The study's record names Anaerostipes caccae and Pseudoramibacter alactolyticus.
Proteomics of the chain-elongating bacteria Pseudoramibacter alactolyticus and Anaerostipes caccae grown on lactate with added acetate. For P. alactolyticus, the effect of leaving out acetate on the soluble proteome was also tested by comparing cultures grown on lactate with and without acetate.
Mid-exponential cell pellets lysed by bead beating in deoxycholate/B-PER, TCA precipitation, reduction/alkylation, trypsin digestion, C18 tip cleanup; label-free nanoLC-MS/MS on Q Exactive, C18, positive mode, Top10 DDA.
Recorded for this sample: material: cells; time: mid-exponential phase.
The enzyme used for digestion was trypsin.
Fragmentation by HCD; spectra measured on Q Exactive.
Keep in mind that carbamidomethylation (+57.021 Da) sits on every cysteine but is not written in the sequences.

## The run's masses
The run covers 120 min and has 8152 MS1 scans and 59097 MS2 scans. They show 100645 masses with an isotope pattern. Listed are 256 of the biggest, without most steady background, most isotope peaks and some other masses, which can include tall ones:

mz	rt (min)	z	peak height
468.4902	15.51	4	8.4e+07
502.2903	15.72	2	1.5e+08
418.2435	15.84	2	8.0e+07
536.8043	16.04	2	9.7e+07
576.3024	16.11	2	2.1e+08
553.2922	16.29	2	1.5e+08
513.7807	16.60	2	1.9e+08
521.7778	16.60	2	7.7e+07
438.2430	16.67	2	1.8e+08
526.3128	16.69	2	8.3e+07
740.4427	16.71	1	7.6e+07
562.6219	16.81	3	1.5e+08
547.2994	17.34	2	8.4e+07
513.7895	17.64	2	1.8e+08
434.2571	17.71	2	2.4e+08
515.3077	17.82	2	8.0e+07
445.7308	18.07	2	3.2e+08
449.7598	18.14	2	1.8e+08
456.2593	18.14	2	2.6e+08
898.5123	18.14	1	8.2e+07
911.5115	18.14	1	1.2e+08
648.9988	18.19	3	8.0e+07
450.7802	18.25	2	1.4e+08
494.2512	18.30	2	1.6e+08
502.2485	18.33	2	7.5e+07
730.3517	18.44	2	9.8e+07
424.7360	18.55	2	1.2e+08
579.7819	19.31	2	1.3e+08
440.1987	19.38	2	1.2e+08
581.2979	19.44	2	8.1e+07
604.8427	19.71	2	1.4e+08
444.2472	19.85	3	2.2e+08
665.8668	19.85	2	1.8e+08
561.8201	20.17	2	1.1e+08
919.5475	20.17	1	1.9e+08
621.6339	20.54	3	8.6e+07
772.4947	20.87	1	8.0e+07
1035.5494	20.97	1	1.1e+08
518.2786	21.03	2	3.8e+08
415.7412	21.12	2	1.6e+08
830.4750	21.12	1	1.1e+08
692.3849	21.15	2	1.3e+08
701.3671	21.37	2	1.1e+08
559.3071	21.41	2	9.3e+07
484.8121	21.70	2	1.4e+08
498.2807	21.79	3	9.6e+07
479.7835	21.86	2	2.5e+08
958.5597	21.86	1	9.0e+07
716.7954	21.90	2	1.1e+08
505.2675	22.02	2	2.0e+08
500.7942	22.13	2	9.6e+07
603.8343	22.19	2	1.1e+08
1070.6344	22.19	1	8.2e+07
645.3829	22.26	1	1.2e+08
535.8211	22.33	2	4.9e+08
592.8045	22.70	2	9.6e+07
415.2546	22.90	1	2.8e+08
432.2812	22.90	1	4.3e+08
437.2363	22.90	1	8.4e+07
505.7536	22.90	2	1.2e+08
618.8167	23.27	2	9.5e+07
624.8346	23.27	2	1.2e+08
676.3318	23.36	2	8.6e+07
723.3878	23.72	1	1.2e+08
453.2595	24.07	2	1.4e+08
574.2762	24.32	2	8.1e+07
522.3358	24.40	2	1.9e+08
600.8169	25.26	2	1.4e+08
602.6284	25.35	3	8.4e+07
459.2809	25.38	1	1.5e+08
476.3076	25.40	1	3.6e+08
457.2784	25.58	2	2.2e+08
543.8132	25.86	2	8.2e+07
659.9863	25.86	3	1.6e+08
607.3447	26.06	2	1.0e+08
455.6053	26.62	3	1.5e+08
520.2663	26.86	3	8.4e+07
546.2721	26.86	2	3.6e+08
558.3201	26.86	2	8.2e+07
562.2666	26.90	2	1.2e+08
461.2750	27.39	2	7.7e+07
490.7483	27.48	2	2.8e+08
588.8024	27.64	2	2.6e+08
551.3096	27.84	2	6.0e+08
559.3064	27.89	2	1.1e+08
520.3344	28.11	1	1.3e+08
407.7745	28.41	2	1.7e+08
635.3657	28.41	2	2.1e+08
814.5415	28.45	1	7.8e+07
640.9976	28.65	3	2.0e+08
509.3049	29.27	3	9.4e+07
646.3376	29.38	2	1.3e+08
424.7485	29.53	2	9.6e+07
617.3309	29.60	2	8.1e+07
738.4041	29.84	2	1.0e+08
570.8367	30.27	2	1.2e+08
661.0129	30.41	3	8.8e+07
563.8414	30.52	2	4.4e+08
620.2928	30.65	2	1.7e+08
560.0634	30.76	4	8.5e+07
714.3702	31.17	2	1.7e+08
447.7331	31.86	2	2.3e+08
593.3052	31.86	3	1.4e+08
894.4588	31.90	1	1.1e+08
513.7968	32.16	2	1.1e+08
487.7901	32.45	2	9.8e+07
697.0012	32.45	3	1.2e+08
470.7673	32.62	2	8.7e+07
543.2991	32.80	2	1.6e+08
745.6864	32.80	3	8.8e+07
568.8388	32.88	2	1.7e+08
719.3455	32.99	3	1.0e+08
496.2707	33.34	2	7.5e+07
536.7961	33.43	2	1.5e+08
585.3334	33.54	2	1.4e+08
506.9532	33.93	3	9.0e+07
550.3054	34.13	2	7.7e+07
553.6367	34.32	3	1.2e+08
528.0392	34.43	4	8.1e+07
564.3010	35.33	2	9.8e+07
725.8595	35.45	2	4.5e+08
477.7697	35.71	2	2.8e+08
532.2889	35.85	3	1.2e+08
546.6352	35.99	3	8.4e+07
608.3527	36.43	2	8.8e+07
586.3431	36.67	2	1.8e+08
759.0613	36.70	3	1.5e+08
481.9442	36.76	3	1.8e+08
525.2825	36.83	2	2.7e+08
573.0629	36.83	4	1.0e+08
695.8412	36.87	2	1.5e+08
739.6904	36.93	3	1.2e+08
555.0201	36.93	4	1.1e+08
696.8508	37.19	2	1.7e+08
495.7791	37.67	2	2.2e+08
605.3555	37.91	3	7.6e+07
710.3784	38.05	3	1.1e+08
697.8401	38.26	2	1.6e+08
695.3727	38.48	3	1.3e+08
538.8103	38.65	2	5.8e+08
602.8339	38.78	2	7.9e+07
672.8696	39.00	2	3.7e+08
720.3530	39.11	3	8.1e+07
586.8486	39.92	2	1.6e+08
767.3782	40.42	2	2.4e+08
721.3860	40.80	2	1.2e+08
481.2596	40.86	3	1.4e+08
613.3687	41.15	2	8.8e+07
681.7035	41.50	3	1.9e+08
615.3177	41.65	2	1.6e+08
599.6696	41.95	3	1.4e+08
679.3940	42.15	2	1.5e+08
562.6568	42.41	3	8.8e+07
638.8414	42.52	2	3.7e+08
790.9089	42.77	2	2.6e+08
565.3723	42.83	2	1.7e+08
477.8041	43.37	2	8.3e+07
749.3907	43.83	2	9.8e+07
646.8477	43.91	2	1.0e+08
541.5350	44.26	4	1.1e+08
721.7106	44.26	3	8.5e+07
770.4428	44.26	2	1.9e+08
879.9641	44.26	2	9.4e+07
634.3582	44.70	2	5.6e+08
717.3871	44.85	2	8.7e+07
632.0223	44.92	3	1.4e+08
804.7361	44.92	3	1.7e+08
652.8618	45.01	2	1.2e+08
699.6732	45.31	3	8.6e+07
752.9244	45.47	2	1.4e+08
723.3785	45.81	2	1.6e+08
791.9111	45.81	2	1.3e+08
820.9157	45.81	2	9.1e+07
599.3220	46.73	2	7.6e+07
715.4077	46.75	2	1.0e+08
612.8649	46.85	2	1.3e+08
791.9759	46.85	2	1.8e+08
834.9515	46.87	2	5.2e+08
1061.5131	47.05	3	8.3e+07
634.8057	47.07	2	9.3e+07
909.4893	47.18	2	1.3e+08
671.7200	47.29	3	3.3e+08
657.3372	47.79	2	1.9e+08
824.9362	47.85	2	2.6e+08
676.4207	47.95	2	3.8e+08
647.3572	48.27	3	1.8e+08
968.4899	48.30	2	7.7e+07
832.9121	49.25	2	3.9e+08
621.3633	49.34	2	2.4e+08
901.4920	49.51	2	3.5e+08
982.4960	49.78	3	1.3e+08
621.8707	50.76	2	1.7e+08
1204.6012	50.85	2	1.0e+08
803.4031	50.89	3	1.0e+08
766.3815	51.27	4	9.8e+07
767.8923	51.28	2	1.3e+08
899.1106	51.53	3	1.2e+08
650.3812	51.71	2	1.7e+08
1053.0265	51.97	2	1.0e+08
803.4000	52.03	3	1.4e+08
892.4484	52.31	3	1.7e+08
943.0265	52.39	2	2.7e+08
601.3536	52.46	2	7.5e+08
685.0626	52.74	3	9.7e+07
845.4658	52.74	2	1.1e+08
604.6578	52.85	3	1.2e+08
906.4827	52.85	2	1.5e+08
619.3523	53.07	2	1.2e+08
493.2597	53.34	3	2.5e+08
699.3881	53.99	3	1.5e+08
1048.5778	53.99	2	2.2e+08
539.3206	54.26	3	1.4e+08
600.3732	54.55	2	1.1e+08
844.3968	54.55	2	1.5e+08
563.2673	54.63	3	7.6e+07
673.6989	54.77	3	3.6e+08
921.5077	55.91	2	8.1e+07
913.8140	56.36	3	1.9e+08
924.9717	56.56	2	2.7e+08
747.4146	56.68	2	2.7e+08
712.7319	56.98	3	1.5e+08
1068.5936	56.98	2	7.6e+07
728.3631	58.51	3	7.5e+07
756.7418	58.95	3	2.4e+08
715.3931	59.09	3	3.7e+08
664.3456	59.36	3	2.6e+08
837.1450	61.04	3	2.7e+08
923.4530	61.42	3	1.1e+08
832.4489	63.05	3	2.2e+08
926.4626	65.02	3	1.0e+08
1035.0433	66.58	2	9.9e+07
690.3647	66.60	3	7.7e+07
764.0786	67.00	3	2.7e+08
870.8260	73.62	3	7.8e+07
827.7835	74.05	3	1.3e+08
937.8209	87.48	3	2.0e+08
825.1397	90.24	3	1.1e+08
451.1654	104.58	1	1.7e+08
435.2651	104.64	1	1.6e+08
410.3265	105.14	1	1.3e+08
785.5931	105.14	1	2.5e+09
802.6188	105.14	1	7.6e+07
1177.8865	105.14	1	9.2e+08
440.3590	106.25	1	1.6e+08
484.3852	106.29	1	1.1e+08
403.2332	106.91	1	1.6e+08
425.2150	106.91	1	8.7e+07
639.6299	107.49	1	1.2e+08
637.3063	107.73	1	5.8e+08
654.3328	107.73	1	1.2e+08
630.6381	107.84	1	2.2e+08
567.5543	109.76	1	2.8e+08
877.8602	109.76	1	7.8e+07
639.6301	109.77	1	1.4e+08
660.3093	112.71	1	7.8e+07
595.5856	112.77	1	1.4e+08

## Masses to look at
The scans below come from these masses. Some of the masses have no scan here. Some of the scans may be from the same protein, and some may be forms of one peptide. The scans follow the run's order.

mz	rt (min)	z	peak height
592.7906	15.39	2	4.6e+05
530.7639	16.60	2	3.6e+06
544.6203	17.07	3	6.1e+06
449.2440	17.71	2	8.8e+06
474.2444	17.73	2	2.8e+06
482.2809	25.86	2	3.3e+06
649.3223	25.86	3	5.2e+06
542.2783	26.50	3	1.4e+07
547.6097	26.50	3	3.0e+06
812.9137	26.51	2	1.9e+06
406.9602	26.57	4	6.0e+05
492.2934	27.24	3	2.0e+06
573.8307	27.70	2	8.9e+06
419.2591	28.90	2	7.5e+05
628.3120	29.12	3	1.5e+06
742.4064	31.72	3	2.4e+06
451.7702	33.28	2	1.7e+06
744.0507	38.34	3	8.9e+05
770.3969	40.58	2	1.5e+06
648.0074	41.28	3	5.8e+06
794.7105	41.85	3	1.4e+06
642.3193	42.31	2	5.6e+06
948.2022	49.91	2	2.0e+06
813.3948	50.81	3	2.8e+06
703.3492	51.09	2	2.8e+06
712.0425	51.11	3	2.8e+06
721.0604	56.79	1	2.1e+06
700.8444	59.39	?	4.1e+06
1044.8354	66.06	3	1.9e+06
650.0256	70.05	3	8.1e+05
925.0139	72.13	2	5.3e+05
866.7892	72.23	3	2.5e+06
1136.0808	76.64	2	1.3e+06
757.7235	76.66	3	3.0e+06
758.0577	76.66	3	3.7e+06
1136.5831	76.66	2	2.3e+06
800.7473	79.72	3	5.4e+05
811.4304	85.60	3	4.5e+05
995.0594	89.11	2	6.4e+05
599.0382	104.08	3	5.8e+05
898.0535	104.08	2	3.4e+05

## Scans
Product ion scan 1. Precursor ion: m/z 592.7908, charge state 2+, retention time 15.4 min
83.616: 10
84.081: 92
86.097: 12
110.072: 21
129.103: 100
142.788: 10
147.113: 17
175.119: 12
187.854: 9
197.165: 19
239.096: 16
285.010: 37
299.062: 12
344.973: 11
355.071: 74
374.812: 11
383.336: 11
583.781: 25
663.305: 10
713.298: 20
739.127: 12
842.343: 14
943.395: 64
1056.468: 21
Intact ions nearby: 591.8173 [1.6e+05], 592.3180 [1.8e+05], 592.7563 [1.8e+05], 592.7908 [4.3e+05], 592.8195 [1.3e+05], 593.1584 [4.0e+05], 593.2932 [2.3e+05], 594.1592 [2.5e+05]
Candidate: KLTEYNCTR - confident, 99%
Peak annotations: {"175.119": "y(1)", "713.298": "y(5)", "842.343": "y(6)", "943.395": "y(7)", "1056.468": "y(8)", "583.781": "p-18^2", "84.081": "K-17 immonium", "86.097": "L/I immonium"}

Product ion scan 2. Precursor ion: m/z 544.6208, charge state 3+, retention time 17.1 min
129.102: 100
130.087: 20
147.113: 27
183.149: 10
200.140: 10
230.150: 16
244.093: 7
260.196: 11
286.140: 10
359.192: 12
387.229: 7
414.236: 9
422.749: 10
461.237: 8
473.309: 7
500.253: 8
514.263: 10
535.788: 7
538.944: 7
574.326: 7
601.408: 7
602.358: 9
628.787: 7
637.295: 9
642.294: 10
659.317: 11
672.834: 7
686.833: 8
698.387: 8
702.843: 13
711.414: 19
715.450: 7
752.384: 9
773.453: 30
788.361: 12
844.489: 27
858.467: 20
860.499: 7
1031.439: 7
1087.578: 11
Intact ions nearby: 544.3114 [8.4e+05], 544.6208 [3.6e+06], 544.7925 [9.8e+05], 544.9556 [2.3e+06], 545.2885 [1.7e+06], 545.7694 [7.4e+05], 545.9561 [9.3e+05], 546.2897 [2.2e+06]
Candidate: KVDAMNEAGDKNVIK - confident, 99%
Peak annotations: {"147.113": "y(1)", "260.196": "y(2)", "473.309": "y(4)", "601.408": "y(5)", "773.453": "y(7)", "387.229": "y(7)^2", "844.489": "y(8)", "422.749": "y(8)^2", "1087.578": "y(10)", "702.843": "y(13)^2", "752.384": "y(14)^2", "414.236": "b(4)", "659.317": "b(6)", "788.361": "b(7)", "1031.439": "b(10)", "637.295": "b(12)^2", "686.833": "b(13)^2", "129.102": "y(1)-18", "130.087": "y(1)-17", "642.294": "b(6)-17", "628.787": "b(12)-17^2", "538.944": "p-17^3", "244.093": "internal NE", "286.140": "internal VDA"}

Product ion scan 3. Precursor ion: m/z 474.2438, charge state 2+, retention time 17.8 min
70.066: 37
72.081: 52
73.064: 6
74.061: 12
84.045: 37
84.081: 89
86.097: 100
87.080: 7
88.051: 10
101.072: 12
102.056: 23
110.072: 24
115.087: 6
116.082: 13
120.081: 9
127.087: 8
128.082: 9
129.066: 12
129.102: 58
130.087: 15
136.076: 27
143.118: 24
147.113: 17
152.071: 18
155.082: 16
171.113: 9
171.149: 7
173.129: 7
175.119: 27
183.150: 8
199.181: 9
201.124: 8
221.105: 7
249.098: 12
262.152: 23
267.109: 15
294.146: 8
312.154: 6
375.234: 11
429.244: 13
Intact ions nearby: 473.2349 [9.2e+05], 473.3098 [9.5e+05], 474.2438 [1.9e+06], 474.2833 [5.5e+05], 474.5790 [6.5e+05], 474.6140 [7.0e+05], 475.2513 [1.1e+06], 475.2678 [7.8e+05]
Candidate: unassigned

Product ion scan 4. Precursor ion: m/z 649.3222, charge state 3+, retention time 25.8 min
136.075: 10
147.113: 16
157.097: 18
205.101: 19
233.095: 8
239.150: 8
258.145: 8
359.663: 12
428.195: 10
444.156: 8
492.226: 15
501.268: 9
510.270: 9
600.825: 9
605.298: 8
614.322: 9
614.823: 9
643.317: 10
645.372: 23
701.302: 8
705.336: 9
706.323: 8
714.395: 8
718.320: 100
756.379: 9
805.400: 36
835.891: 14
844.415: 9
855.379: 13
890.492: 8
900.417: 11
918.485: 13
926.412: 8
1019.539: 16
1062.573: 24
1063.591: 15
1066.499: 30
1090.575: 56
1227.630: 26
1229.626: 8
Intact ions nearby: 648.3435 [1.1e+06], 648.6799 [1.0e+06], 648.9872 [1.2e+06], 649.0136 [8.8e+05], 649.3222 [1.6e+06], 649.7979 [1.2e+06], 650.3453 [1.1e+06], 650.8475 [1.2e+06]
Candidate: VREFLCLTAHPEGCQK isolated at M+1 - fairly confident, 90%
Peak annotations: {"147.113": "y(1)", "492.226": "y(4)", "718.320": "y(6)", "359.663": "y(6)^2", "855.379": "y(7)", "428.195": "y(7)^2", "926.412": "y(8)", "645.372": "b(5)", "805.400": "b(6)", "918.485": "b(7)", "1019.539": "b(8)", "510.270": "b(8)^2", "1090.575": "b(9)", "1227.630": "b(10)", "614.322": "b(10)^2", "835.891": "b(14)^2", "258.145": "y(2)-17", "701.302": "y(6)-17", "239.150": "b(2)-17", "501.268": "b(8)-18^2", "890.492": "a(7)", "1062.573": "a(9)", "643.317": "p-17^3", "444.156": "internal PEGC", "614.823": "b(10)^2 isotope"}

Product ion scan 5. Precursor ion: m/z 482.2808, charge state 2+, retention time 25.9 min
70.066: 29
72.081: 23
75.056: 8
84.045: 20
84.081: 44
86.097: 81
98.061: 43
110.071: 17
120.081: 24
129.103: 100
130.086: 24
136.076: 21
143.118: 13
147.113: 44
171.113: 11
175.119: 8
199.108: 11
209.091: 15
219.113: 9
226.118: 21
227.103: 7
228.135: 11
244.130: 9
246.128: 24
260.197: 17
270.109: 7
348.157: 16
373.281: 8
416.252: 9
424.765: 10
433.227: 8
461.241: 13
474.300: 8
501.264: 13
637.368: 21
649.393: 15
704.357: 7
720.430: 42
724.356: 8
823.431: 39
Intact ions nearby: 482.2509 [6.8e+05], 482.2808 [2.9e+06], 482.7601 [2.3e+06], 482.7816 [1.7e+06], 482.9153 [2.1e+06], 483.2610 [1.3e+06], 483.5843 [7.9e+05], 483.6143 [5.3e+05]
Candidate: DKAFELLK - confident, 99%
Peak annotations: {"147.113": "y(1)", "260.197": "y(2)", "373.281": "y(3)", "649.393": "y(5)", "720.430": "y(6)", "424.765": "y(7)^2", "244.130": "b(2)", "704.357": "b(6)", "129.103": "y(1)-18", "130.086": "y(1)-17", "416.252": "y(7)-17^2", "226.118": "b(2)-18", "227.103": "b(2)-17", "348.157": "internal AFE", "461.241": "internal AFEL", "84.045": "E-18 immonium", "84.081": "K-17 immonium", "86.097": "L/I immonium", "120.081": "F immonium"}

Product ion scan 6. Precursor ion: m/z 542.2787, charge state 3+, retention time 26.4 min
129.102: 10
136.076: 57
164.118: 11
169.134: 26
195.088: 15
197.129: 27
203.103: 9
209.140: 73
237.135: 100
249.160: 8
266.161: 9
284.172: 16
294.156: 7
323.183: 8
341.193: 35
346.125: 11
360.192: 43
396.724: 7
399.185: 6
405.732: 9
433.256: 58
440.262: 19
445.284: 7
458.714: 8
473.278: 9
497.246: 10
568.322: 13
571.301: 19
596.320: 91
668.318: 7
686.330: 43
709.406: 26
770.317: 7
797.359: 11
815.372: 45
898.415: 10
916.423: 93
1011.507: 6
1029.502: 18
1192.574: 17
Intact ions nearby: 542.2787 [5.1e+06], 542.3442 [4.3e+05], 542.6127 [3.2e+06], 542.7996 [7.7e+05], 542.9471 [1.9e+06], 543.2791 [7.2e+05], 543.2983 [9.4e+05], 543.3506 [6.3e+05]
Candidate: HVPVYITEDMVGHK - confident, 99%
Peak annotations: {"284.172": "y(2)", "341.193": "y(3)", "440.262": "y(4)", "571.301": "y(5)", "686.330": "y(6)", "815.372": "y(7)", "916.423": "y(8)", "458.714": "y(8)^2", "1029.502": "y(9)", "1192.574": "y(10)", "237.135": "b(2)", "433.256": "b(4)", "596.320": "b(5)", "709.406": "b(6)", "405.732": "b(7)^2", "129.102": "y(1)-18", "266.161": "y(2)-18", "323.183": "y(3)-18", "668.318": "y(6)-18", "797.359": "y(7)-18", "399.185": "y(7)-18^2", "898.415": "y(8)-18", "1011.507": "y(9)-18", "396.724": "b(7)-18^2", "209.140": "a(2)", "568.322": "a(5)", "169.134": "internal VP-28", "195.088": "internal GH", "197.129": "internal VP", "294.156": "internal VGH", "346.125": "internal TED", "360.192": "internal PVY", "473.278": "internal PVYI", "136.076": "Y immonium"}

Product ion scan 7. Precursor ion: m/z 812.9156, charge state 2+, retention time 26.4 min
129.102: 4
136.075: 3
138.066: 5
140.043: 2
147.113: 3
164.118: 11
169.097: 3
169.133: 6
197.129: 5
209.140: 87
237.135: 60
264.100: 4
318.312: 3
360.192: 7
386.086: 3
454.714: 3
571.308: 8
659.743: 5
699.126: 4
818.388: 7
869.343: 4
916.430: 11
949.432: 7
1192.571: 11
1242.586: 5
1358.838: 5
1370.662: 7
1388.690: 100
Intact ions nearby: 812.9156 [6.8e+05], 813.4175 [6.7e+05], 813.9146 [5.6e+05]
Same neutral mass as scan 6, in a different charge state and at about the same time. Shared peaks include scan 6's b(2), y(5), y(8) and y(10).
Candidate: HVPVYITEDMVGHK - fairly confident, 90%
Peak annotations: {"147.113": "y(1)", "571.308": "y(5)", "916.430": "y(8)", "1192.571": "y(10)", "1388.690": "y(12)", "237.135": "b(2)", "129.102": "y(1)-18", "1370.662": "y(12)-18", "209.140": "a(2)", "169.133": "internal VP-28", "197.129": "internal VP", "360.192": "internal PVY", "136.075": "Y immonium"}

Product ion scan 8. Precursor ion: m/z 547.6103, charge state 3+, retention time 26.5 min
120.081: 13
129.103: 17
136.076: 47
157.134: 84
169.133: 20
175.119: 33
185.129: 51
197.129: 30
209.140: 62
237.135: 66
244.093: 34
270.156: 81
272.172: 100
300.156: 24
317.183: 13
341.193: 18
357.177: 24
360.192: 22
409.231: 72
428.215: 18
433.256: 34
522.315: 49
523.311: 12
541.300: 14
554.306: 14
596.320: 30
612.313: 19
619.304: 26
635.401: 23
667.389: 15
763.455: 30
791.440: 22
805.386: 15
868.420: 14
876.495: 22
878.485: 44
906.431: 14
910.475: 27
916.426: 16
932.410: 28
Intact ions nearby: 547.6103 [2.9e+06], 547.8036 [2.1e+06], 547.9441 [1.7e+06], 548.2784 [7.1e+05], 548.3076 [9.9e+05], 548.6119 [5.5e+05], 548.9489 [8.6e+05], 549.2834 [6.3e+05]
Against scan 6, this peptide measures about 15.99 Da heavier. The peaks in common include that scan's b(2), b(4), b(5) and y(3). Moved by the same mass: that scan's y(8) to 932.410.
Candidate: HVPVYITEDM[Oxidation]VGHK - fairly confident, 90%
Peak annotations: {"341.193": "y(3)", "932.410": "y(8)", "237.135": "b(2)", "433.256": "b(4)", "596.320": "b(5)", "129.103": "y(1)-18", "868.420": "y(8)-64", "209.140": "a(2)", "360.192": "internal PVY", "136.076": "Y immonium"}

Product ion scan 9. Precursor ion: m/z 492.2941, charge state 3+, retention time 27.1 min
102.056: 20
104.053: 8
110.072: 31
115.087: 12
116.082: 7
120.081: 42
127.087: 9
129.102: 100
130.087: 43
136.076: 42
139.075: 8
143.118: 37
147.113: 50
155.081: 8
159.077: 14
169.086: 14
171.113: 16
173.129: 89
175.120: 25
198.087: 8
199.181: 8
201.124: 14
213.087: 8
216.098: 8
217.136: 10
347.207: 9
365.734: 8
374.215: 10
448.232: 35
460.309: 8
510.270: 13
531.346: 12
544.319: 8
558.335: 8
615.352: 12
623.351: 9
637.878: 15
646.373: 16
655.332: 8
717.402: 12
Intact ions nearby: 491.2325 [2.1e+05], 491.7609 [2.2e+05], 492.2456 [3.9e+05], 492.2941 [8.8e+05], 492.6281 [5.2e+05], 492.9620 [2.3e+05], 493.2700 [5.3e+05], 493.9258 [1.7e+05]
Candidate: SLKKGPFADASLLK - fairly confident, 90%
Peak annotations: {"147.113": "y(1)", "460.309": "y(4)", "531.346": "y(5)", "646.373": "y(6)", "717.402": "y(7)", "637.878": "y(12)^2", "201.124": "b(2)", "129.102": "y(1)-18", "130.087": "y(1)-17", "173.129": "a(2)", "120.081": "F immonium"}

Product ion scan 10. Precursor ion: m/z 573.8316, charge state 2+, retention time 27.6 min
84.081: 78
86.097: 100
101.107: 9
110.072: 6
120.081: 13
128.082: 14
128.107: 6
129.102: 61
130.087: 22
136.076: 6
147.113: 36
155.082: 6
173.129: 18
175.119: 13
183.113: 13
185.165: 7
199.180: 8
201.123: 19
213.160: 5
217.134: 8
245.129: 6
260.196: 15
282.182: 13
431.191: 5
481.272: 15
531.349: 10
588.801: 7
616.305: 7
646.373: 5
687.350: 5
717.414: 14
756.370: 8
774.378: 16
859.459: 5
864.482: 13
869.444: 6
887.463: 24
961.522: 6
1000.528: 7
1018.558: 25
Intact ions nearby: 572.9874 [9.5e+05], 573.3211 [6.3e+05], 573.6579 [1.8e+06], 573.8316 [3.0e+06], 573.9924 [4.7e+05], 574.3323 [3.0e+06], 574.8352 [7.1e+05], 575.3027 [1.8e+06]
Compared with scan 9, the neutral mass is about 328.21 Da lighter. Shared peaks include scan 9's y(1), y(5), y(6) and y(7).
Candidate: KGPFADASLLK - confident, 99%
Peak annotations: {"147.113": "y(1)", "260.196": "y(2)", "531.349": "y(5)", "646.373": "y(6)", "717.414": "y(7)", "864.482": "y(8)", "961.522": "y(9)", "481.272": "y(9)^2", "1018.558": "y(10)", "616.305": "b(6)", "687.350": "b(7)", "774.378": "b(8)", "887.463": "b(9)", "129.102": "y(1)-18", "130.087": "y(1)-17", "756.370": "b(8)-18", "869.444": "b(9)-18", "101.107": "a(1)", "155.082": "internal GP", "173.129": "internal SL-28", "183.113": "internal SL-18", "201.123": "internal SL", "217.134": "internal PF-28", "245.129": "internal PF", "431.191": "internal PFAD", "84.081": "K-17 immonium", "86.097": "L/I immonium", "120.081": "F immonium"}

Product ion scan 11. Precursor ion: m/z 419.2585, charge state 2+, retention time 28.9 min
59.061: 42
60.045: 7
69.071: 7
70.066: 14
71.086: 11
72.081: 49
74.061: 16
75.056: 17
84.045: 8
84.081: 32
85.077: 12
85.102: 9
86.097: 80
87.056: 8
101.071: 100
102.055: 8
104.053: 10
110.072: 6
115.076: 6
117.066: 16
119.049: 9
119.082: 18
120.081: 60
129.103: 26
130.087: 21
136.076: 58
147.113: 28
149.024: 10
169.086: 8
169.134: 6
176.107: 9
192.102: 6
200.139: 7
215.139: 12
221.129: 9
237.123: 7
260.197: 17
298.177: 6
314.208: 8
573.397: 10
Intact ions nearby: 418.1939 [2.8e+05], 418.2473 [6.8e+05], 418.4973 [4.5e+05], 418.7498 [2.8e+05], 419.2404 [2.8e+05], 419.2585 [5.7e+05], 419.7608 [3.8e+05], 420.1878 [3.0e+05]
Candidate: unidentified

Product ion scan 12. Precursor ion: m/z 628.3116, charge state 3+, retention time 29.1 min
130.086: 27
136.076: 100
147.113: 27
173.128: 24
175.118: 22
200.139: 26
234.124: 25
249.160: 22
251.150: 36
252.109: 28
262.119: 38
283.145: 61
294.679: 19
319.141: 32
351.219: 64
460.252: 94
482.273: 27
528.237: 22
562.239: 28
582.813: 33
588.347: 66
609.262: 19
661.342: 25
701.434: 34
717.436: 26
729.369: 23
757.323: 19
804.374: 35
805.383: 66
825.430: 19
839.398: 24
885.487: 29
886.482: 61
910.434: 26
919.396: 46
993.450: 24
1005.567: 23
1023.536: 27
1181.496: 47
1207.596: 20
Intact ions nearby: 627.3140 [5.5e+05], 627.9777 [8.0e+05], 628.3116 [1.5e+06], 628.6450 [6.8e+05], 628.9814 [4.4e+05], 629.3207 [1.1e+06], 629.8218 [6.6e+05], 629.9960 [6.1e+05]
Candidate: FYNHLEDFDIKGQQK isolated at M+1 - confident, 99%
Peak annotations: {"147.113": "y(1)", "460.252": "y(4)", "588.347": "y(5)", "294.679": "y(5)^2", "701.434": "y(6)", "351.219": "y(6)^2", "482.273": "y(8)^2", "1207.596": "y(10)", "729.369": "y(12)^2", "562.239": "b(4)", "804.374": "b(6)", "919.396": "b(7)", "1181.496": "b(9)", "130.086": "y(1)-17", "283.145": "a(2)", "251.150": "internal HL", "252.109": "internal NH", "136.076": "Y immonium", "805.383": "b(6) isotope"}

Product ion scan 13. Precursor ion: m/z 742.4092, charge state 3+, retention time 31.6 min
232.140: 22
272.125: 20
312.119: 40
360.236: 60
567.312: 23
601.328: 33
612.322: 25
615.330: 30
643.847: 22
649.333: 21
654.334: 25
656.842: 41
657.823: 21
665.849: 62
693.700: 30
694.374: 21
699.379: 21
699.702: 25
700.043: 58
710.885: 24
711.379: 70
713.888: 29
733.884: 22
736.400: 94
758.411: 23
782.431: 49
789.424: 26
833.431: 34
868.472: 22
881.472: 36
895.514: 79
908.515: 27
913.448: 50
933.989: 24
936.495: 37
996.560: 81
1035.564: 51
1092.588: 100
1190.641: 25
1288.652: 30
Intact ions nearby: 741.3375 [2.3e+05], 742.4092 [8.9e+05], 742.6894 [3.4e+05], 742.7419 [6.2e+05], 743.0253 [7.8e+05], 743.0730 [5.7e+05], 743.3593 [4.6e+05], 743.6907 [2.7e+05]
Candidate: RSTIFPSFVGHTIAVHDGRK - fairly confident, 90%
Peak annotations: {"360.236": "y(3)", "612.322": "y(5)", "782.431": "y(7)", "895.514": "y(8)", "996.560": "y(9)", "567.312": "y(10)^2", "1190.641": "y(11)", "789.424": "b(7)", "936.495": "b(8)", "1035.564": "b(9)", "1092.588": "b(10)", "615.330": "b(11)^2", "665.849": "b(12)^2", "656.842": "b(12)-18^2", "713.888": "b(13)-17^2", "736.400": "p-18^3"}

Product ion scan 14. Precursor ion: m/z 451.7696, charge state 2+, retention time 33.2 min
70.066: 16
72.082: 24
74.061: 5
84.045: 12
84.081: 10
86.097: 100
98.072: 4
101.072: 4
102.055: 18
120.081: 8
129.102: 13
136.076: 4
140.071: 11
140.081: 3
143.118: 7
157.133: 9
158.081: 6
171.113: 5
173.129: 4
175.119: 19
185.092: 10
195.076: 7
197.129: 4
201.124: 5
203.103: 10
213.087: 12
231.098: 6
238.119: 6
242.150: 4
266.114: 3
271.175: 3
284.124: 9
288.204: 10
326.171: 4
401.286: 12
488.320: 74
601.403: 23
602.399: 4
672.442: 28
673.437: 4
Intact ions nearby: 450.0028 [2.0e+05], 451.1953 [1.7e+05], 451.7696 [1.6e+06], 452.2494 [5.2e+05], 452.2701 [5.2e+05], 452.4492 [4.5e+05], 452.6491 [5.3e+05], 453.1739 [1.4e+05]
Candidate: ETALSLLR - confident, 99%
Peak annotations: {"175.119": "y(1)", "288.204": "y(2)", "401.286": "y(3)", "488.320": "y(4)", "601.403": "y(5)", "672.442": "y(6)", "231.098": "b(2)", "271.175": "y(2)-17", "213.087": "b(2)-18", "284.124": "b(3)-18", "102.055": "a(1)", "203.103": "a(2)", "173.129": "internal LS-28", "201.124": "internal LS", "74.061": "T immonium", "84.045": "E-18 immonium", "86.097": "L/I immonium"}

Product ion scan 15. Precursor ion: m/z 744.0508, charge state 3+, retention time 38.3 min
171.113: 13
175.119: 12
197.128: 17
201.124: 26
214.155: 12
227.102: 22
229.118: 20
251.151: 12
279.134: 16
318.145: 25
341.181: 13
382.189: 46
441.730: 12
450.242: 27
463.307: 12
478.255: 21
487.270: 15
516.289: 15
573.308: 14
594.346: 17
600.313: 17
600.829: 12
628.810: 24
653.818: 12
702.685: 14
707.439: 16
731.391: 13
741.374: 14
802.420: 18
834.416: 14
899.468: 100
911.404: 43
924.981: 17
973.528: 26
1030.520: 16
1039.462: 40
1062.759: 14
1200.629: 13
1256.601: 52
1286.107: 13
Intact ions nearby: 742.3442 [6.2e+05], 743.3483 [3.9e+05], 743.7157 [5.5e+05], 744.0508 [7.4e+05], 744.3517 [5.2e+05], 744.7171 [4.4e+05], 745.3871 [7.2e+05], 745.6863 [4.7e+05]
Candidate: MLHIVLHEPEMPANTGNIGR isolated at M+1 - confident, 99%
Peak annotations: {"175.119": "y(1)", "516.289": "y(5)", "731.391": "y(7)", "802.420": "y(8)", "899.468": "y(9)", "450.242": "y(9)^2", "1030.520": "y(10)", "1256.601": "y(12)", "628.810": "y(12)^2", "382.189": "b(3)", "594.346": "b(5)", "707.439": "b(6)", "973.528": "b(8)", "487.270": "b(8)^2", "600.313": "b(10)^2", "441.730": "y(9)-17^2", "478.255": "b(8)-18^2", "171.113": "internal IG", "227.102": "internal EP", "251.151": "internal LH", "463.307": "internal LHIV"}

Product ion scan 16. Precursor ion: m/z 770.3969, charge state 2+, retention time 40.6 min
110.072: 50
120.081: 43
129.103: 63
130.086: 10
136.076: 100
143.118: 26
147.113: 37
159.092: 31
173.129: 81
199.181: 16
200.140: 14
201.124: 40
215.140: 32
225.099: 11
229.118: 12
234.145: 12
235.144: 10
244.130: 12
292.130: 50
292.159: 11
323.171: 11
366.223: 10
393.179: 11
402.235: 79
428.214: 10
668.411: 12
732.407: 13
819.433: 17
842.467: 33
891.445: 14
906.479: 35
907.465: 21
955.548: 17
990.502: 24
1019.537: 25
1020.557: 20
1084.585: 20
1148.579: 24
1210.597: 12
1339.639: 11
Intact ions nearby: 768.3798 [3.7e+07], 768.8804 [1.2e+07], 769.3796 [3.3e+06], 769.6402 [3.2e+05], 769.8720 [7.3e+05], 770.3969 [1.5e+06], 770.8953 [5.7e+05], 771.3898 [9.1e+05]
Candidate: TVEGYVENFVPASK - fairly confident, 90%
Peak annotations: {"147.113": "y(1)", "234.145": "y(2)", "402.235": "y(4)", "891.445": "y(8)", "1210.597": "y(11)", "1339.639": "y(12)", "201.124": "b(2)", "129.103": "y(1)-18", "130.086": "y(1)-17", "173.129": "a(2)", "229.118": "internal VE", "120.081": "F immonium", "136.076": "Y immonium"}

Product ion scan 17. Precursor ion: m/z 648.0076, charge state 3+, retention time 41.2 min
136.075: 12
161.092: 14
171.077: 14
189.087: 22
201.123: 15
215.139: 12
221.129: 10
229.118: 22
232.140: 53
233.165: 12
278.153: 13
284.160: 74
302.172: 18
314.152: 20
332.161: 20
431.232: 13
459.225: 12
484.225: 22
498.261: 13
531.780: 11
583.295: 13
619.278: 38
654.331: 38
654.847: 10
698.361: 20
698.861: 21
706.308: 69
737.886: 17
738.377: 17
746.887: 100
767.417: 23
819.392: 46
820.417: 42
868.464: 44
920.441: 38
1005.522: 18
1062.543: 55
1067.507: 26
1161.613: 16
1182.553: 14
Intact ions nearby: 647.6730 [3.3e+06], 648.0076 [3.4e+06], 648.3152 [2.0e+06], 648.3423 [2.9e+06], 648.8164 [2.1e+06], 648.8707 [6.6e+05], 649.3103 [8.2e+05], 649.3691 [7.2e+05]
Candidate: STIFPSFVGHTIAVHDGR isolated at M+1 - confident, 99%
Peak annotations: {"232.140": "y(2)", "484.225": "y(4)", "583.295": "y(5)", "654.331": "y(6)", "767.417": "y(7)", "868.464": "y(8)", "1005.522": "y(9)", "1062.543": "y(10)", "531.780": "y(10)^2", "1161.613": "y(11)", "654.847": "y(12)^2", "698.361": "y(13)^2", "746.887": "y(14)^2", "820.417": "y(15)^2", "189.087": "b(2)", "302.172": "b(3)", "737.886": "y(14)-18^2", "738.377": "y(14)-17^2", "171.077": "b(2)-18", "284.160": "b(3)-18", "431.232": "b(4)-18", "161.092": "a(2)", "215.139": "internal TI", "314.152": "internal FPS-18", "332.161": "internal FPS", "698.861": "y(13)^2 isotope"}

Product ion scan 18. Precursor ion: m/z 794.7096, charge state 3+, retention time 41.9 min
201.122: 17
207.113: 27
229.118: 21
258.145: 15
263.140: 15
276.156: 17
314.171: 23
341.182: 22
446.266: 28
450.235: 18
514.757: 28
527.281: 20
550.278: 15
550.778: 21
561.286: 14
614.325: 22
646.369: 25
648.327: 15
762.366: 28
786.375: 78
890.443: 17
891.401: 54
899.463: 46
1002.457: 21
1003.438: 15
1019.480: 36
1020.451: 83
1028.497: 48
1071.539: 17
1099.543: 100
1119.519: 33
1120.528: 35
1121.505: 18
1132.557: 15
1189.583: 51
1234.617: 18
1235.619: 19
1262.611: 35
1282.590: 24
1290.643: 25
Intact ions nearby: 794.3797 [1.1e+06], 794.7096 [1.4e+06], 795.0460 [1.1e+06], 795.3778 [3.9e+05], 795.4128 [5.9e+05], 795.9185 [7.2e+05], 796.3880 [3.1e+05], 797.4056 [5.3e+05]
Candidate: TRQEVGDLEAYVEENSDGIEK isolated at M+1 - confident, 99%
Peak annotations: {"276.156": "y(2)", "446.266": "y(4)", "561.286": "y(5)", "648.327": "y(6)", "762.366": "y(7)", "891.401": "y(8)", "1020.451": "y(9)", "1119.519": "y(10)", "1282.590": "y(11)", "614.325": "b(5)", "786.375": "b(7)", "899.463": "b(8)", "450.235": "b(8)^2", "1028.497": "b(9)", "514.757": "b(9)^2", "1099.543": "b(10)", "550.278": "b(10)^2", "1262.611": "b(11)", "258.145": "y(2)-18", "1002.457": "y(9)-18", "1003.438": "y(9)-17", "1234.617": "a(11)", "201.122": "internal EV-28", "229.118": "internal EV", "263.140": "internal YV", "314.171": "internal LEA", "550.778": "b(10)^2 isotope", "1120.528": "y(10) isotope", "1235.619": "a(11) isotope"}

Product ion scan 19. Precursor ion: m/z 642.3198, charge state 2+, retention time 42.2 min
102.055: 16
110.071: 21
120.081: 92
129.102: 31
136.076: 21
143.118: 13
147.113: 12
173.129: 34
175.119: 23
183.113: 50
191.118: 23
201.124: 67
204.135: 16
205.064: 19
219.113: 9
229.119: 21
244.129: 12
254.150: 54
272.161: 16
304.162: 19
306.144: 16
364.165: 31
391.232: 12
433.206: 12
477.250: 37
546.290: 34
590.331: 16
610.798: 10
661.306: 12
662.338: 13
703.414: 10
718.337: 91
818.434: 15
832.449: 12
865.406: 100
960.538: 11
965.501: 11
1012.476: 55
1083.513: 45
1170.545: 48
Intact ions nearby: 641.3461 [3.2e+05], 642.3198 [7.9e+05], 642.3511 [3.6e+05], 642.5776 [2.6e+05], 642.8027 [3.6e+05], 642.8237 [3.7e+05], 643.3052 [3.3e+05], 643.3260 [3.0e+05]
Candidate: ISAFFGDLEER - confident, 99%
Peak annotations: {"175.119": "y(1)", "304.162": "y(2)", "433.206": "y(3)", "546.290": "y(4)", "718.337": "y(6)", "865.406": "y(7)", "1012.476": "y(8)", "1083.513": "y(9)", "1170.545": "y(10)", "201.124": "b(2)", "272.161": "b(3)", "183.113": "b(2)-18", "254.150": "b(3)-18", "173.129": "a(2)", "191.118": "internal AF-28", "219.113": "internal AF", "229.119": "internal DL", "306.144": "internal SAF", "102.055": "E immonium", "120.081": "F immonium"}
Further peaks fit a co-eluting peptide: M[Oxidation]GDFDLILCGK [z=2] - y(1) 147.113, y(2) 204.135, b(2) 205.064, y(3) 364.165, y(4) 477.250, y(5) 590.331, y(6) 703.414

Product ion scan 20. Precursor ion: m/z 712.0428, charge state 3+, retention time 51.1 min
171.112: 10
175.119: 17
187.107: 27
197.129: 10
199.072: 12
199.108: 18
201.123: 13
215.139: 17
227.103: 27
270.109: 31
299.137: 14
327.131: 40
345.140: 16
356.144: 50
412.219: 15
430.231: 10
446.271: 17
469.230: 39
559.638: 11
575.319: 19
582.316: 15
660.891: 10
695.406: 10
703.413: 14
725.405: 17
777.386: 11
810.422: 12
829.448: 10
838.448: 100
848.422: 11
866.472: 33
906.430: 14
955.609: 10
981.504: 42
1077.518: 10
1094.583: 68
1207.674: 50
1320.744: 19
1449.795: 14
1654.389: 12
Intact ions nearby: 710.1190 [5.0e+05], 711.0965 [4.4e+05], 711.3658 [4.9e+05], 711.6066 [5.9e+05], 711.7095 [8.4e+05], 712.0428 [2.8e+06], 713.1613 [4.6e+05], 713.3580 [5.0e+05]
Candidate: ESAGIPEEILLDYKETAVR isolated at M+1 - confident, 99%
Peak annotations: {"175.119": "y(1)", "446.271": "y(4)", "575.319": "y(5)", "703.413": "y(6)", "866.472": "y(7)", "981.504": "y(8)", "1094.583": "y(9)", "1207.674": "y(10)", "1320.744": "y(11)", "660.891": "y(11)^2", "1449.795": "y(12)", "725.405": "y(12)^2", "838.448": "y(14)^2", "345.140": "b(4)", "829.448": "y(14)-18^2", "199.072": "b(2)-18", "270.109": "b(3)-18", "327.131": "b(4)-18", "171.112": "internal GI", "199.108": "internal PE-28", "227.103": "internal PE", "356.144": "internal PEE", "430.231": "internal KETA", "469.230": "internal IPEE", "582.316": "internal PEEIL"}

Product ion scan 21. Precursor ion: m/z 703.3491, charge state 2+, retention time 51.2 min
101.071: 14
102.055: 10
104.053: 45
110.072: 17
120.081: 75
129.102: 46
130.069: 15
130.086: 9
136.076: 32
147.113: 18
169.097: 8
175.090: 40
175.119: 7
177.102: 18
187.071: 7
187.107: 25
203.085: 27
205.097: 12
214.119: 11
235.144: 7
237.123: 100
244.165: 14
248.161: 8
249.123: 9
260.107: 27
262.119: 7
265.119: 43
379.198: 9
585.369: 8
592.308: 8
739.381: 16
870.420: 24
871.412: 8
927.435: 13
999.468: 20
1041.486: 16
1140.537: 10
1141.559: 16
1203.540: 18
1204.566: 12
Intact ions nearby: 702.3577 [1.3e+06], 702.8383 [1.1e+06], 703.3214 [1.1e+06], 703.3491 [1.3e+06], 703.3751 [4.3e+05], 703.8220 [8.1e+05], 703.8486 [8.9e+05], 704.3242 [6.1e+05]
Candidate: TYVNFEDFLEK isolated at M+1 - tentative, 60%
Peak annotations: {"147.113": "y(1)", "927.435": "y(7)", "1041.486": "y(8)", "1140.537": "y(9)", "265.119": "b(2)", "129.102": "y(1)-18", "130.086": "y(1)-17", "237.123": "a(2)", "102.055": "E immonium", "120.081": "F immonium", "136.076": "Y immonium"}

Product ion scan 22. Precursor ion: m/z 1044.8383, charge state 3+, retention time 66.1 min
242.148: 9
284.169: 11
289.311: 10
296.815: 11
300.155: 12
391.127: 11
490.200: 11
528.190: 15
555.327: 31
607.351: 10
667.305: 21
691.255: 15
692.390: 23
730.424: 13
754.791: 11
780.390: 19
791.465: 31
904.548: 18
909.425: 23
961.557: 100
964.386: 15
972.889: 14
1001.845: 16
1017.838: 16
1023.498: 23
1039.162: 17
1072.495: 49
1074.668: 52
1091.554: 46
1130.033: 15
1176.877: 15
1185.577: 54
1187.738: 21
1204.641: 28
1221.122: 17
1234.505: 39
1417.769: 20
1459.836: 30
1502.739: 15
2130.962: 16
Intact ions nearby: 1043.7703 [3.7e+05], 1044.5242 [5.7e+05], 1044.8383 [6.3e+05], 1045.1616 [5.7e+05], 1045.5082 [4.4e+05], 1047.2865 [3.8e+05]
Candidate: none found

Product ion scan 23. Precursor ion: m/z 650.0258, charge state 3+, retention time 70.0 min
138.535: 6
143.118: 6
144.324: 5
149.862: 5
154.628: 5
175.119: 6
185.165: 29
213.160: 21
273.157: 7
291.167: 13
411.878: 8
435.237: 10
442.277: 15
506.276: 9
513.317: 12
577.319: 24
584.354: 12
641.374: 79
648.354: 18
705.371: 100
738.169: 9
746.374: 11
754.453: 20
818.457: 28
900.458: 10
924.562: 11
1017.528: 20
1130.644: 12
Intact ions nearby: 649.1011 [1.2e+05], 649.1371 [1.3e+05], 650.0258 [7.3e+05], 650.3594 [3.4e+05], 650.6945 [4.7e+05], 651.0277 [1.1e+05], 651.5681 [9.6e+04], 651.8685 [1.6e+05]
Candidate: VLFAADELTGLIGAAALM[Oxidation]R - confident, 99%
Peak annotations: {"175.119": "y(1)", "435.237": "y(3)", "506.276": "y(4)", "577.319": "y(5)", "648.354": "y(6)", "705.371": "y(7)", "818.457": "y(8)", "213.160": "b(2)", "746.374": "b(7)", "1017.528": "b(10)", "442.277": "y(4)-64", "513.317": "y(5)-64", "584.354": "y(6)-64", "641.374": "y(7)-64", "754.453": "y(8)-64", "924.562": "y(10)-64", "185.165": "a(2)"}

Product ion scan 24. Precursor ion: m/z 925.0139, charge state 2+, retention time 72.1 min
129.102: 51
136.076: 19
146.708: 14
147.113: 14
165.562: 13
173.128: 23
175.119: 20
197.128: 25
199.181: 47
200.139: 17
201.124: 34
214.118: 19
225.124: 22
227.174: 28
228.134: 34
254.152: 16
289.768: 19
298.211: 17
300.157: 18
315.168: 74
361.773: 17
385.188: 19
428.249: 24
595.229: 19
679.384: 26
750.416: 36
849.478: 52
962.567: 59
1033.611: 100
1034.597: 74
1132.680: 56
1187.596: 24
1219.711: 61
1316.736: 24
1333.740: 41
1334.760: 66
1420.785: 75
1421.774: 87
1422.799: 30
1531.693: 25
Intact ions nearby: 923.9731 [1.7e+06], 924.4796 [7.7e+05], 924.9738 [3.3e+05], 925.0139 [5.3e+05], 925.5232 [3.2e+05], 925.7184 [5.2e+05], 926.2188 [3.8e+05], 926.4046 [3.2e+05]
Candidate: SLNLSNSVAIVAYEVLR isolated at M+1 - confident, 98%
Peak annotations: {"175.119": "y(1)", "679.384": "y(5)", "750.416": "y(6)", "849.478": "y(7)", "962.567": "y(8)", "1033.611": "y(9)", "1132.680": "y(10)", "1219.711": "y(11)", "1333.740": "y(12)", "1420.785": "y(13)", "201.124": "b(2)", "315.168": "b(3)", "428.249": "b(4)", "1316.736": "y(12)-17", "173.128": "a(2)", "200.139": "internal LN-28", "228.134": "internal LN", "136.076": "Y immonium"}

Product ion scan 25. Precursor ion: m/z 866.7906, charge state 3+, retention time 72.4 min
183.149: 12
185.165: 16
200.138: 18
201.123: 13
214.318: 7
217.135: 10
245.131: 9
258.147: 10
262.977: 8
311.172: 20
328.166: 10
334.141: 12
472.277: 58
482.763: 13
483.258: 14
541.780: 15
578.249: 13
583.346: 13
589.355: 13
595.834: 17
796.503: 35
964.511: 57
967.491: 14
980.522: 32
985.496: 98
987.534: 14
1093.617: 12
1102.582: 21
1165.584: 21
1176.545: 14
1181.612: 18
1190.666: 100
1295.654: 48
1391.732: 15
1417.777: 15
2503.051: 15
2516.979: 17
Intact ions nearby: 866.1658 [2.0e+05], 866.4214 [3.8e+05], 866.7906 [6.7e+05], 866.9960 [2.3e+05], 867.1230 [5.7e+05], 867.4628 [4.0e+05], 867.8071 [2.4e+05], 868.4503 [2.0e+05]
Candidate: AKELGFEVIDFAISNPFTFPVEK - fairly confident, 90%
Peak annotations: {"472.277": "y(4)", "964.511": "y(8)", "482.763": "y(8)^2", "1165.584": "y(10)", "200.138": "b(2)", "987.534": "b(9)", "1102.582": "b(10)", "258.147": "y(2)-18", "311.172": "b(3)-18", "334.141": "internal GFE"}

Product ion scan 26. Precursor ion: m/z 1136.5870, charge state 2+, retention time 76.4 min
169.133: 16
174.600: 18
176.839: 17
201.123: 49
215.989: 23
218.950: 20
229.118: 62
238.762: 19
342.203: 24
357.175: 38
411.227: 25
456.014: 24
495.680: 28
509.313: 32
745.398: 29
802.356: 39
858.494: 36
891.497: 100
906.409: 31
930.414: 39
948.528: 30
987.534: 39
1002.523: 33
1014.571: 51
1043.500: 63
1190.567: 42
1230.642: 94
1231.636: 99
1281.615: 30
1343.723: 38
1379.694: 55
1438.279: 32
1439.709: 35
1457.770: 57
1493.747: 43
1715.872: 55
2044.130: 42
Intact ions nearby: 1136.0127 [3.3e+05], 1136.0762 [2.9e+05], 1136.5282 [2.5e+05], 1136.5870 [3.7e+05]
Candidate: DIISQGAENLGWELNELLEK isolated at M+1 - fairly confident, 90%
Peak annotations: {"858.494": "y(7)", "987.534": "y(8)", "1230.642": "y(10)", "1343.723": "y(11)", "1457.770": "y(12)", "229.118": "b(2)", "342.203": "b(3)", "411.227": "b(4)-18", "201.123": "a(2)", "357.175": "internal ENL", "1231.636": "y(10) isotope"}

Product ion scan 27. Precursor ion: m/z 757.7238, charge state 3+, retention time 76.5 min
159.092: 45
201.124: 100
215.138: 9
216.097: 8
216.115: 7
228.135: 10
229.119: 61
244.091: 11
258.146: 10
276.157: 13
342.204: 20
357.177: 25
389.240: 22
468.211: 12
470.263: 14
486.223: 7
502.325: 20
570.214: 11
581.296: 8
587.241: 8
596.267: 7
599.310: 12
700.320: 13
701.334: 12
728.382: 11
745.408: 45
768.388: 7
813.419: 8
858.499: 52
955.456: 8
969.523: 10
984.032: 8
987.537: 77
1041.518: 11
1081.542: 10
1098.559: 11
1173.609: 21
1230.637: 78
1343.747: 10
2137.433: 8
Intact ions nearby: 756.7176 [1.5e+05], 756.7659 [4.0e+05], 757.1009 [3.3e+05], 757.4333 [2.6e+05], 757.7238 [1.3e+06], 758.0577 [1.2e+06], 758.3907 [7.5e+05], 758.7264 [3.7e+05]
Candidate: DIISQGAENLGWELNELLEK - confident, 98%
Peak annotations: {"276.157": "y(2)", "389.240": "y(3)", "502.325": "y(4)", "745.408": "y(6)", "858.499": "y(7)", "987.537": "y(8)", "1173.609": "y(9)", "1230.637": "y(10)", "1343.747": "y(11)", "229.119": "b(2)", "342.204": "b(3)", "1041.518": "b(10)", "1098.559": "b(11)", "258.146": "y(2)-18", "728.382": "y(6)-17", "969.523": "y(8)-18", "201.124": "a(2)", "216.097": "internal SQ", "228.135": "internal NL", "244.091": "internal EN", "357.177": "internal ENL", "470.263": "internal LNEL", "486.223": "internal ELNE", "159.092": "W immonium"}

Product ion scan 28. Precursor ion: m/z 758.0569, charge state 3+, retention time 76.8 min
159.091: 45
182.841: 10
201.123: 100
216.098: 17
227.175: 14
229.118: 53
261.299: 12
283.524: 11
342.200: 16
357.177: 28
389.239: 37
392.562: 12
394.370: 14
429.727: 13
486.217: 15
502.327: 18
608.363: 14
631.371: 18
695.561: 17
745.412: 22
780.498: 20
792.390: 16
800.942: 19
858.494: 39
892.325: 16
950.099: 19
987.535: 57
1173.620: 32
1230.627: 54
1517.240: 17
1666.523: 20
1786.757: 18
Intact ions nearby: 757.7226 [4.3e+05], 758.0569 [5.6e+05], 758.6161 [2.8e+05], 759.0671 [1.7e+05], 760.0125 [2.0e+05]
Candidate: DIISQGAENLGWELNELLEK isolated at M+1 - fairly confident, 95%
Peak annotations: {"389.239": "y(3)", "502.327": "y(4)", "631.371": "y(5)", "745.412": "y(6)", "858.494": "y(7)", "987.535": "y(8)", "1173.620": "y(9)", "1230.627": "y(10)", "229.118": "b(2)", "342.200": "b(3)", "201.123": "a(2)", "216.098": "internal SQ", "227.175": "internal II", "357.177": "internal ENL", "486.217": "internal ELNE", "159.091": "W immonium"}

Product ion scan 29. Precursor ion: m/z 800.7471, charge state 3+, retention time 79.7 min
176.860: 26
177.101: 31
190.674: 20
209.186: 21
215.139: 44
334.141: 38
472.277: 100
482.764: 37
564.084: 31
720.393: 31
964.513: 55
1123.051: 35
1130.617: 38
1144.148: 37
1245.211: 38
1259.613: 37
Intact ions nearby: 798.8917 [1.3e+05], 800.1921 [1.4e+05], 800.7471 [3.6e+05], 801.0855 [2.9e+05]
Candidate: ELGFEVIDFAISNPFTFPVEK isolated at M+1 - tentative, 60%
Peak annotations: {"472.277": "y(4)", "720.393": "y(6)", "964.513": "y(8)", "482.764": "y(8)^2", "215.139": "a(2)", "334.141": "internal GFE"}

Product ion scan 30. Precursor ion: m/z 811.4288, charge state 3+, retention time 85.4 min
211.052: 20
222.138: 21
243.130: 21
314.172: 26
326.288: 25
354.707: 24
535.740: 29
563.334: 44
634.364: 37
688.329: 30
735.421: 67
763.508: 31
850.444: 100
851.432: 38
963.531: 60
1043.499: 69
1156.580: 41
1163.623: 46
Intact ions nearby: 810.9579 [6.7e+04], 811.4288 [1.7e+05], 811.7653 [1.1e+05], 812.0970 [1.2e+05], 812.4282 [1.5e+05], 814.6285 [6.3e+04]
Candidate: LSIGIENSNDLLEALDTAFAAVR - fairly confident, 90%
Peak annotations: {"563.334": "y(5)", "634.364": "y(6)", "735.421": "y(7)", "850.444": "y(8)", "963.531": "y(9)", "1163.623": "y(11)", "1043.499": "b(10)", "1156.580": "b(11)", "314.172": "internal LEA"}

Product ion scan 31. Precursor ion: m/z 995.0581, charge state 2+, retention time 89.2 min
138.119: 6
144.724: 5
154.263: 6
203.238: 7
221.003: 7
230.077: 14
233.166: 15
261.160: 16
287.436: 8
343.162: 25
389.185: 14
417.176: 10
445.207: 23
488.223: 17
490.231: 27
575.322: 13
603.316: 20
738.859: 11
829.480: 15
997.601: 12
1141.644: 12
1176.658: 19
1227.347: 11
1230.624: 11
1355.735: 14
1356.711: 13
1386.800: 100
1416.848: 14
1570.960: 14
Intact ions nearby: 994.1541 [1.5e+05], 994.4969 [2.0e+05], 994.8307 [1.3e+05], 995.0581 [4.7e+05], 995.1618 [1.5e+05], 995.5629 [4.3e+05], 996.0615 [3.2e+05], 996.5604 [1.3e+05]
Candidate: FIDNLPIFSLLANVADVK - fairly confident, 90%
Peak annotations: {"829.480": "y(8)", "1176.658": "y(11)", "1386.800": "y(13)", "261.160": "b(2)", "490.231": "b(4)", "603.316": "b(5)", "233.166": "a(2)", "575.322": "a(5)", "230.077": "internal DN", "343.162": "internal IDN"}

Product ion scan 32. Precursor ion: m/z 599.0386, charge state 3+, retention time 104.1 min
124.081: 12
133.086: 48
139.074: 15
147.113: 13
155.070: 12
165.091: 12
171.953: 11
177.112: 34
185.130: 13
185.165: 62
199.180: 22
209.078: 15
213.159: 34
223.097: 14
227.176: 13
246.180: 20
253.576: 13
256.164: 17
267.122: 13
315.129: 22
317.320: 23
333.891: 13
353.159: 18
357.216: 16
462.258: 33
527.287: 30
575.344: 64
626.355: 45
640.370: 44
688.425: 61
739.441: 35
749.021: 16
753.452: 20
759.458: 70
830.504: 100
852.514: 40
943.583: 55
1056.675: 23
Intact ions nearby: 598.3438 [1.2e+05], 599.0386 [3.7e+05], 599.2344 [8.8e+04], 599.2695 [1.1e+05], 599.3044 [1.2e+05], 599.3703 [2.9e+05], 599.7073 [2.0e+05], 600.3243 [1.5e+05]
Candidate: VLGADAVLLIAAILSEVK - confident, 99%
Peak annotations: {"147.113": "y(1)", "246.180": "y(2)", "462.258": "y(4)", "575.344": "y(5)", "688.425": "y(6)", "759.458": "y(7)", "830.504": "y(8)", "943.583": "y(9)", "1056.675": "y(10)", "213.159": "b(2)", "527.287": "b(6)", "626.355": "b(7)", "739.441": "b(8)", "852.514": "b(9)", "357.216": "y(3)-18", "185.165": "a(2)", "185.130": "internal IA", "199.180": "internal LL-28", "227.176": "internal LL", "256.164": "internal IAA", "315.129": "internal GADA"}

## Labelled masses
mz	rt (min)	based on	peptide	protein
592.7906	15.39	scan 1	KLTEYNCTR	Cof-like hydrolase (B0MBW7)
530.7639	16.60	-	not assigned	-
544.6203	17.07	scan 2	KVDAMNEAGDKNVIK	rpsS
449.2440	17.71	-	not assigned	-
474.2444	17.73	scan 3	not assigned	-
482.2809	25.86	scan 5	DKAFELLK	HDIG domain protein (B0MDA7)
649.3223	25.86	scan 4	VREFLCLTAHPEGCQK isolated at M+1	fabV
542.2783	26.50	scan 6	HVPVYITEDMVGHK	rpsS
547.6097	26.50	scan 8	HVPVYITEDM[Oxidation]VGHK	rpsS
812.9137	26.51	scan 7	HVPVYITEDMVGHK	rpsS
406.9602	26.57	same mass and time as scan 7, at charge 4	HVPVYITEDMVGHK	rpsS
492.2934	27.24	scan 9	SLKKGPFADASLLK	rpsS
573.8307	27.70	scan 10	KGPFADASLLK	rpsS
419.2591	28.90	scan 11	not assigned	-
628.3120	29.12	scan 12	FYNHLEDFDIKGQQK isolated at M+1	Cof-like hydrolase (B0MBW7)
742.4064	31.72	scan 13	RSTIFPSFVGHTIAVHDGRK	rpsS
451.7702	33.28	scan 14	ETALSLLR	Cof-like hydrolase (B0MBW7)
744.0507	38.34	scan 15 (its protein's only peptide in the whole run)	MLHIVLHEPEMPANTGNIGR isolated at M+1	Putative tRNA (cytidine(34)-2'-O)-methyltransferase (B0MEL4) (rests on one peptide)
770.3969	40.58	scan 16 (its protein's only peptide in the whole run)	TVEGYVENFVPASK	Uncharacterized protein (B0MI05) (rests on one peptide)
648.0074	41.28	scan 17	STIFPSFVGHTIAVHDGR isolated at M+1	rpsS
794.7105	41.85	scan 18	TRQEVGDLEAYVEENSDGIEK isolated at M+1	Cof-like hydrolase (B0MBW7)
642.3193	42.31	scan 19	ISAFFGDLEER	Cof-like hydrolase (B0MBW7)
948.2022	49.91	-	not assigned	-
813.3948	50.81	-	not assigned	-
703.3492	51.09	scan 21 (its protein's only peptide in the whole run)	TYVNFEDFLEK isolated at M+1 (uncertain)	Putative tRNA (cytidine(34)-2'-O)-methyltransferase (B0MEL4), if the peptide is right (rests on one peptide)
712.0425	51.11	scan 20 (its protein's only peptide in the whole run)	ESAGIPEEILLDYKETAVR isolated at M+1	Putative tRNA (cytidine(34)-2'-O)-methyltransferase (B0MEL4) (rests on one peptide)
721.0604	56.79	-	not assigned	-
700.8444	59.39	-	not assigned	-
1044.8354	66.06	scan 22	not assigned	-
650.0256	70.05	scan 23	VLFAADELTGLIGAAALM[Oxidation]R	HDIG domain protein (B0MDA7)
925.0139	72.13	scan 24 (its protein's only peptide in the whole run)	SLNLSNSVAIVAYEVLR isolated at M+1	Putative tRNA (cytidine(34)-2'-O)-methyltransferase (B0MEL4) (rests on one peptide)
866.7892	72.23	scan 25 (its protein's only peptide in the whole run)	AKELGFEVIDFAISNPFTFPVEK	AP endonuclease, family 2 (B0MBA3) (rests on one peptide)
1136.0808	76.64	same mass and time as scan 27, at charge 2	DIISQGAENLGWELNELLEK	HDIG domain protein (B0MDA7)
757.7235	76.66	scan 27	DIISQGAENLGWELNELLEK	HDIG domain protein (B0MDA7)
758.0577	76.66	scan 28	DIISQGAENLGWELNELLEK isolated at M+1	HDIG domain protein (B0MDA7)
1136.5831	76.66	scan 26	DIISQGAENLGWELNELLEK isolated at M+1	HDIG domain protein (B0MDA7)
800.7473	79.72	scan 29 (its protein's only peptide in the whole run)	ELGFEVIDFAISNPFTFPVEK isolated at M+1 (uncertain)	AP endonuclease, family 2 (B0MBA3), if the peptide is right (rests on one peptide)
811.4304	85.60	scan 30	LSIGIENSNDLLEALDTAFAAVR	O-acetylhomoserine aminocarboxypropyltransferase/cysteine synthase (E6MGQ3)
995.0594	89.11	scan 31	FIDNLPIFSLLANVADVK	O-acetylhomoserine aminocarboxypropyltransferase/cysteine synthase (E6MGQ3)
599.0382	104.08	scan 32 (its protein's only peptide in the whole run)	VLGADAVLLIAAILSEVK	trpC (rests on one peptide)
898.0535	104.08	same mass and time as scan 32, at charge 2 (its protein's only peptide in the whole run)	VLGADAVLLIAAILSEVK	trpC (rests on one peptide)

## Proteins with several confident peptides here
- Scans 1, 12, 14, 18 and 19: 5 peptides of Cof-like hydrolase (ANACAC_00910, B0MBW7, Anaerostipes caccae). These scans cover residues 89-105, 119-133 and 139-170 of its 275 residues.
- Scans 2, 6, 7, 8, 9, 10, 13 and 17: 6 peptides of Small ribosomal subunit protein uS19 (rpsS, B0MGU1, Anaerostipes caccae). These scans cover residues 4-32 and 37-70 of its 93 residues.
- Scans 5, 23, 26, 27 and 28: 3 peptides of HDIG domain protein (ANACAC_01550, B0MDA7, Anaerostipes caccae). These scans cover residues 8-15, 109-127 and 156-175 of its 196 residues.
- Scans 15, 20 and 24: 3 peptides of Putative tRNA (cytidine(34)-2'-O)-methyltransferase (ANACAC_02009, B0MEL4, Anaerostipes caccae). These scans cover residues 1-20, 105-123 and 132-148 of its 166 residues. Scan 21 may belong here too.
- Scans 30 and 31: 2 peptides of O-acetylhomoserine aminocarboxypropyltransferase/cysteine synthase (HMP0721_1186, E6MGQ3, Pseudoramibacter alactolyticus). These scans cover residues 356-373 and 404-426 of its 426 residues.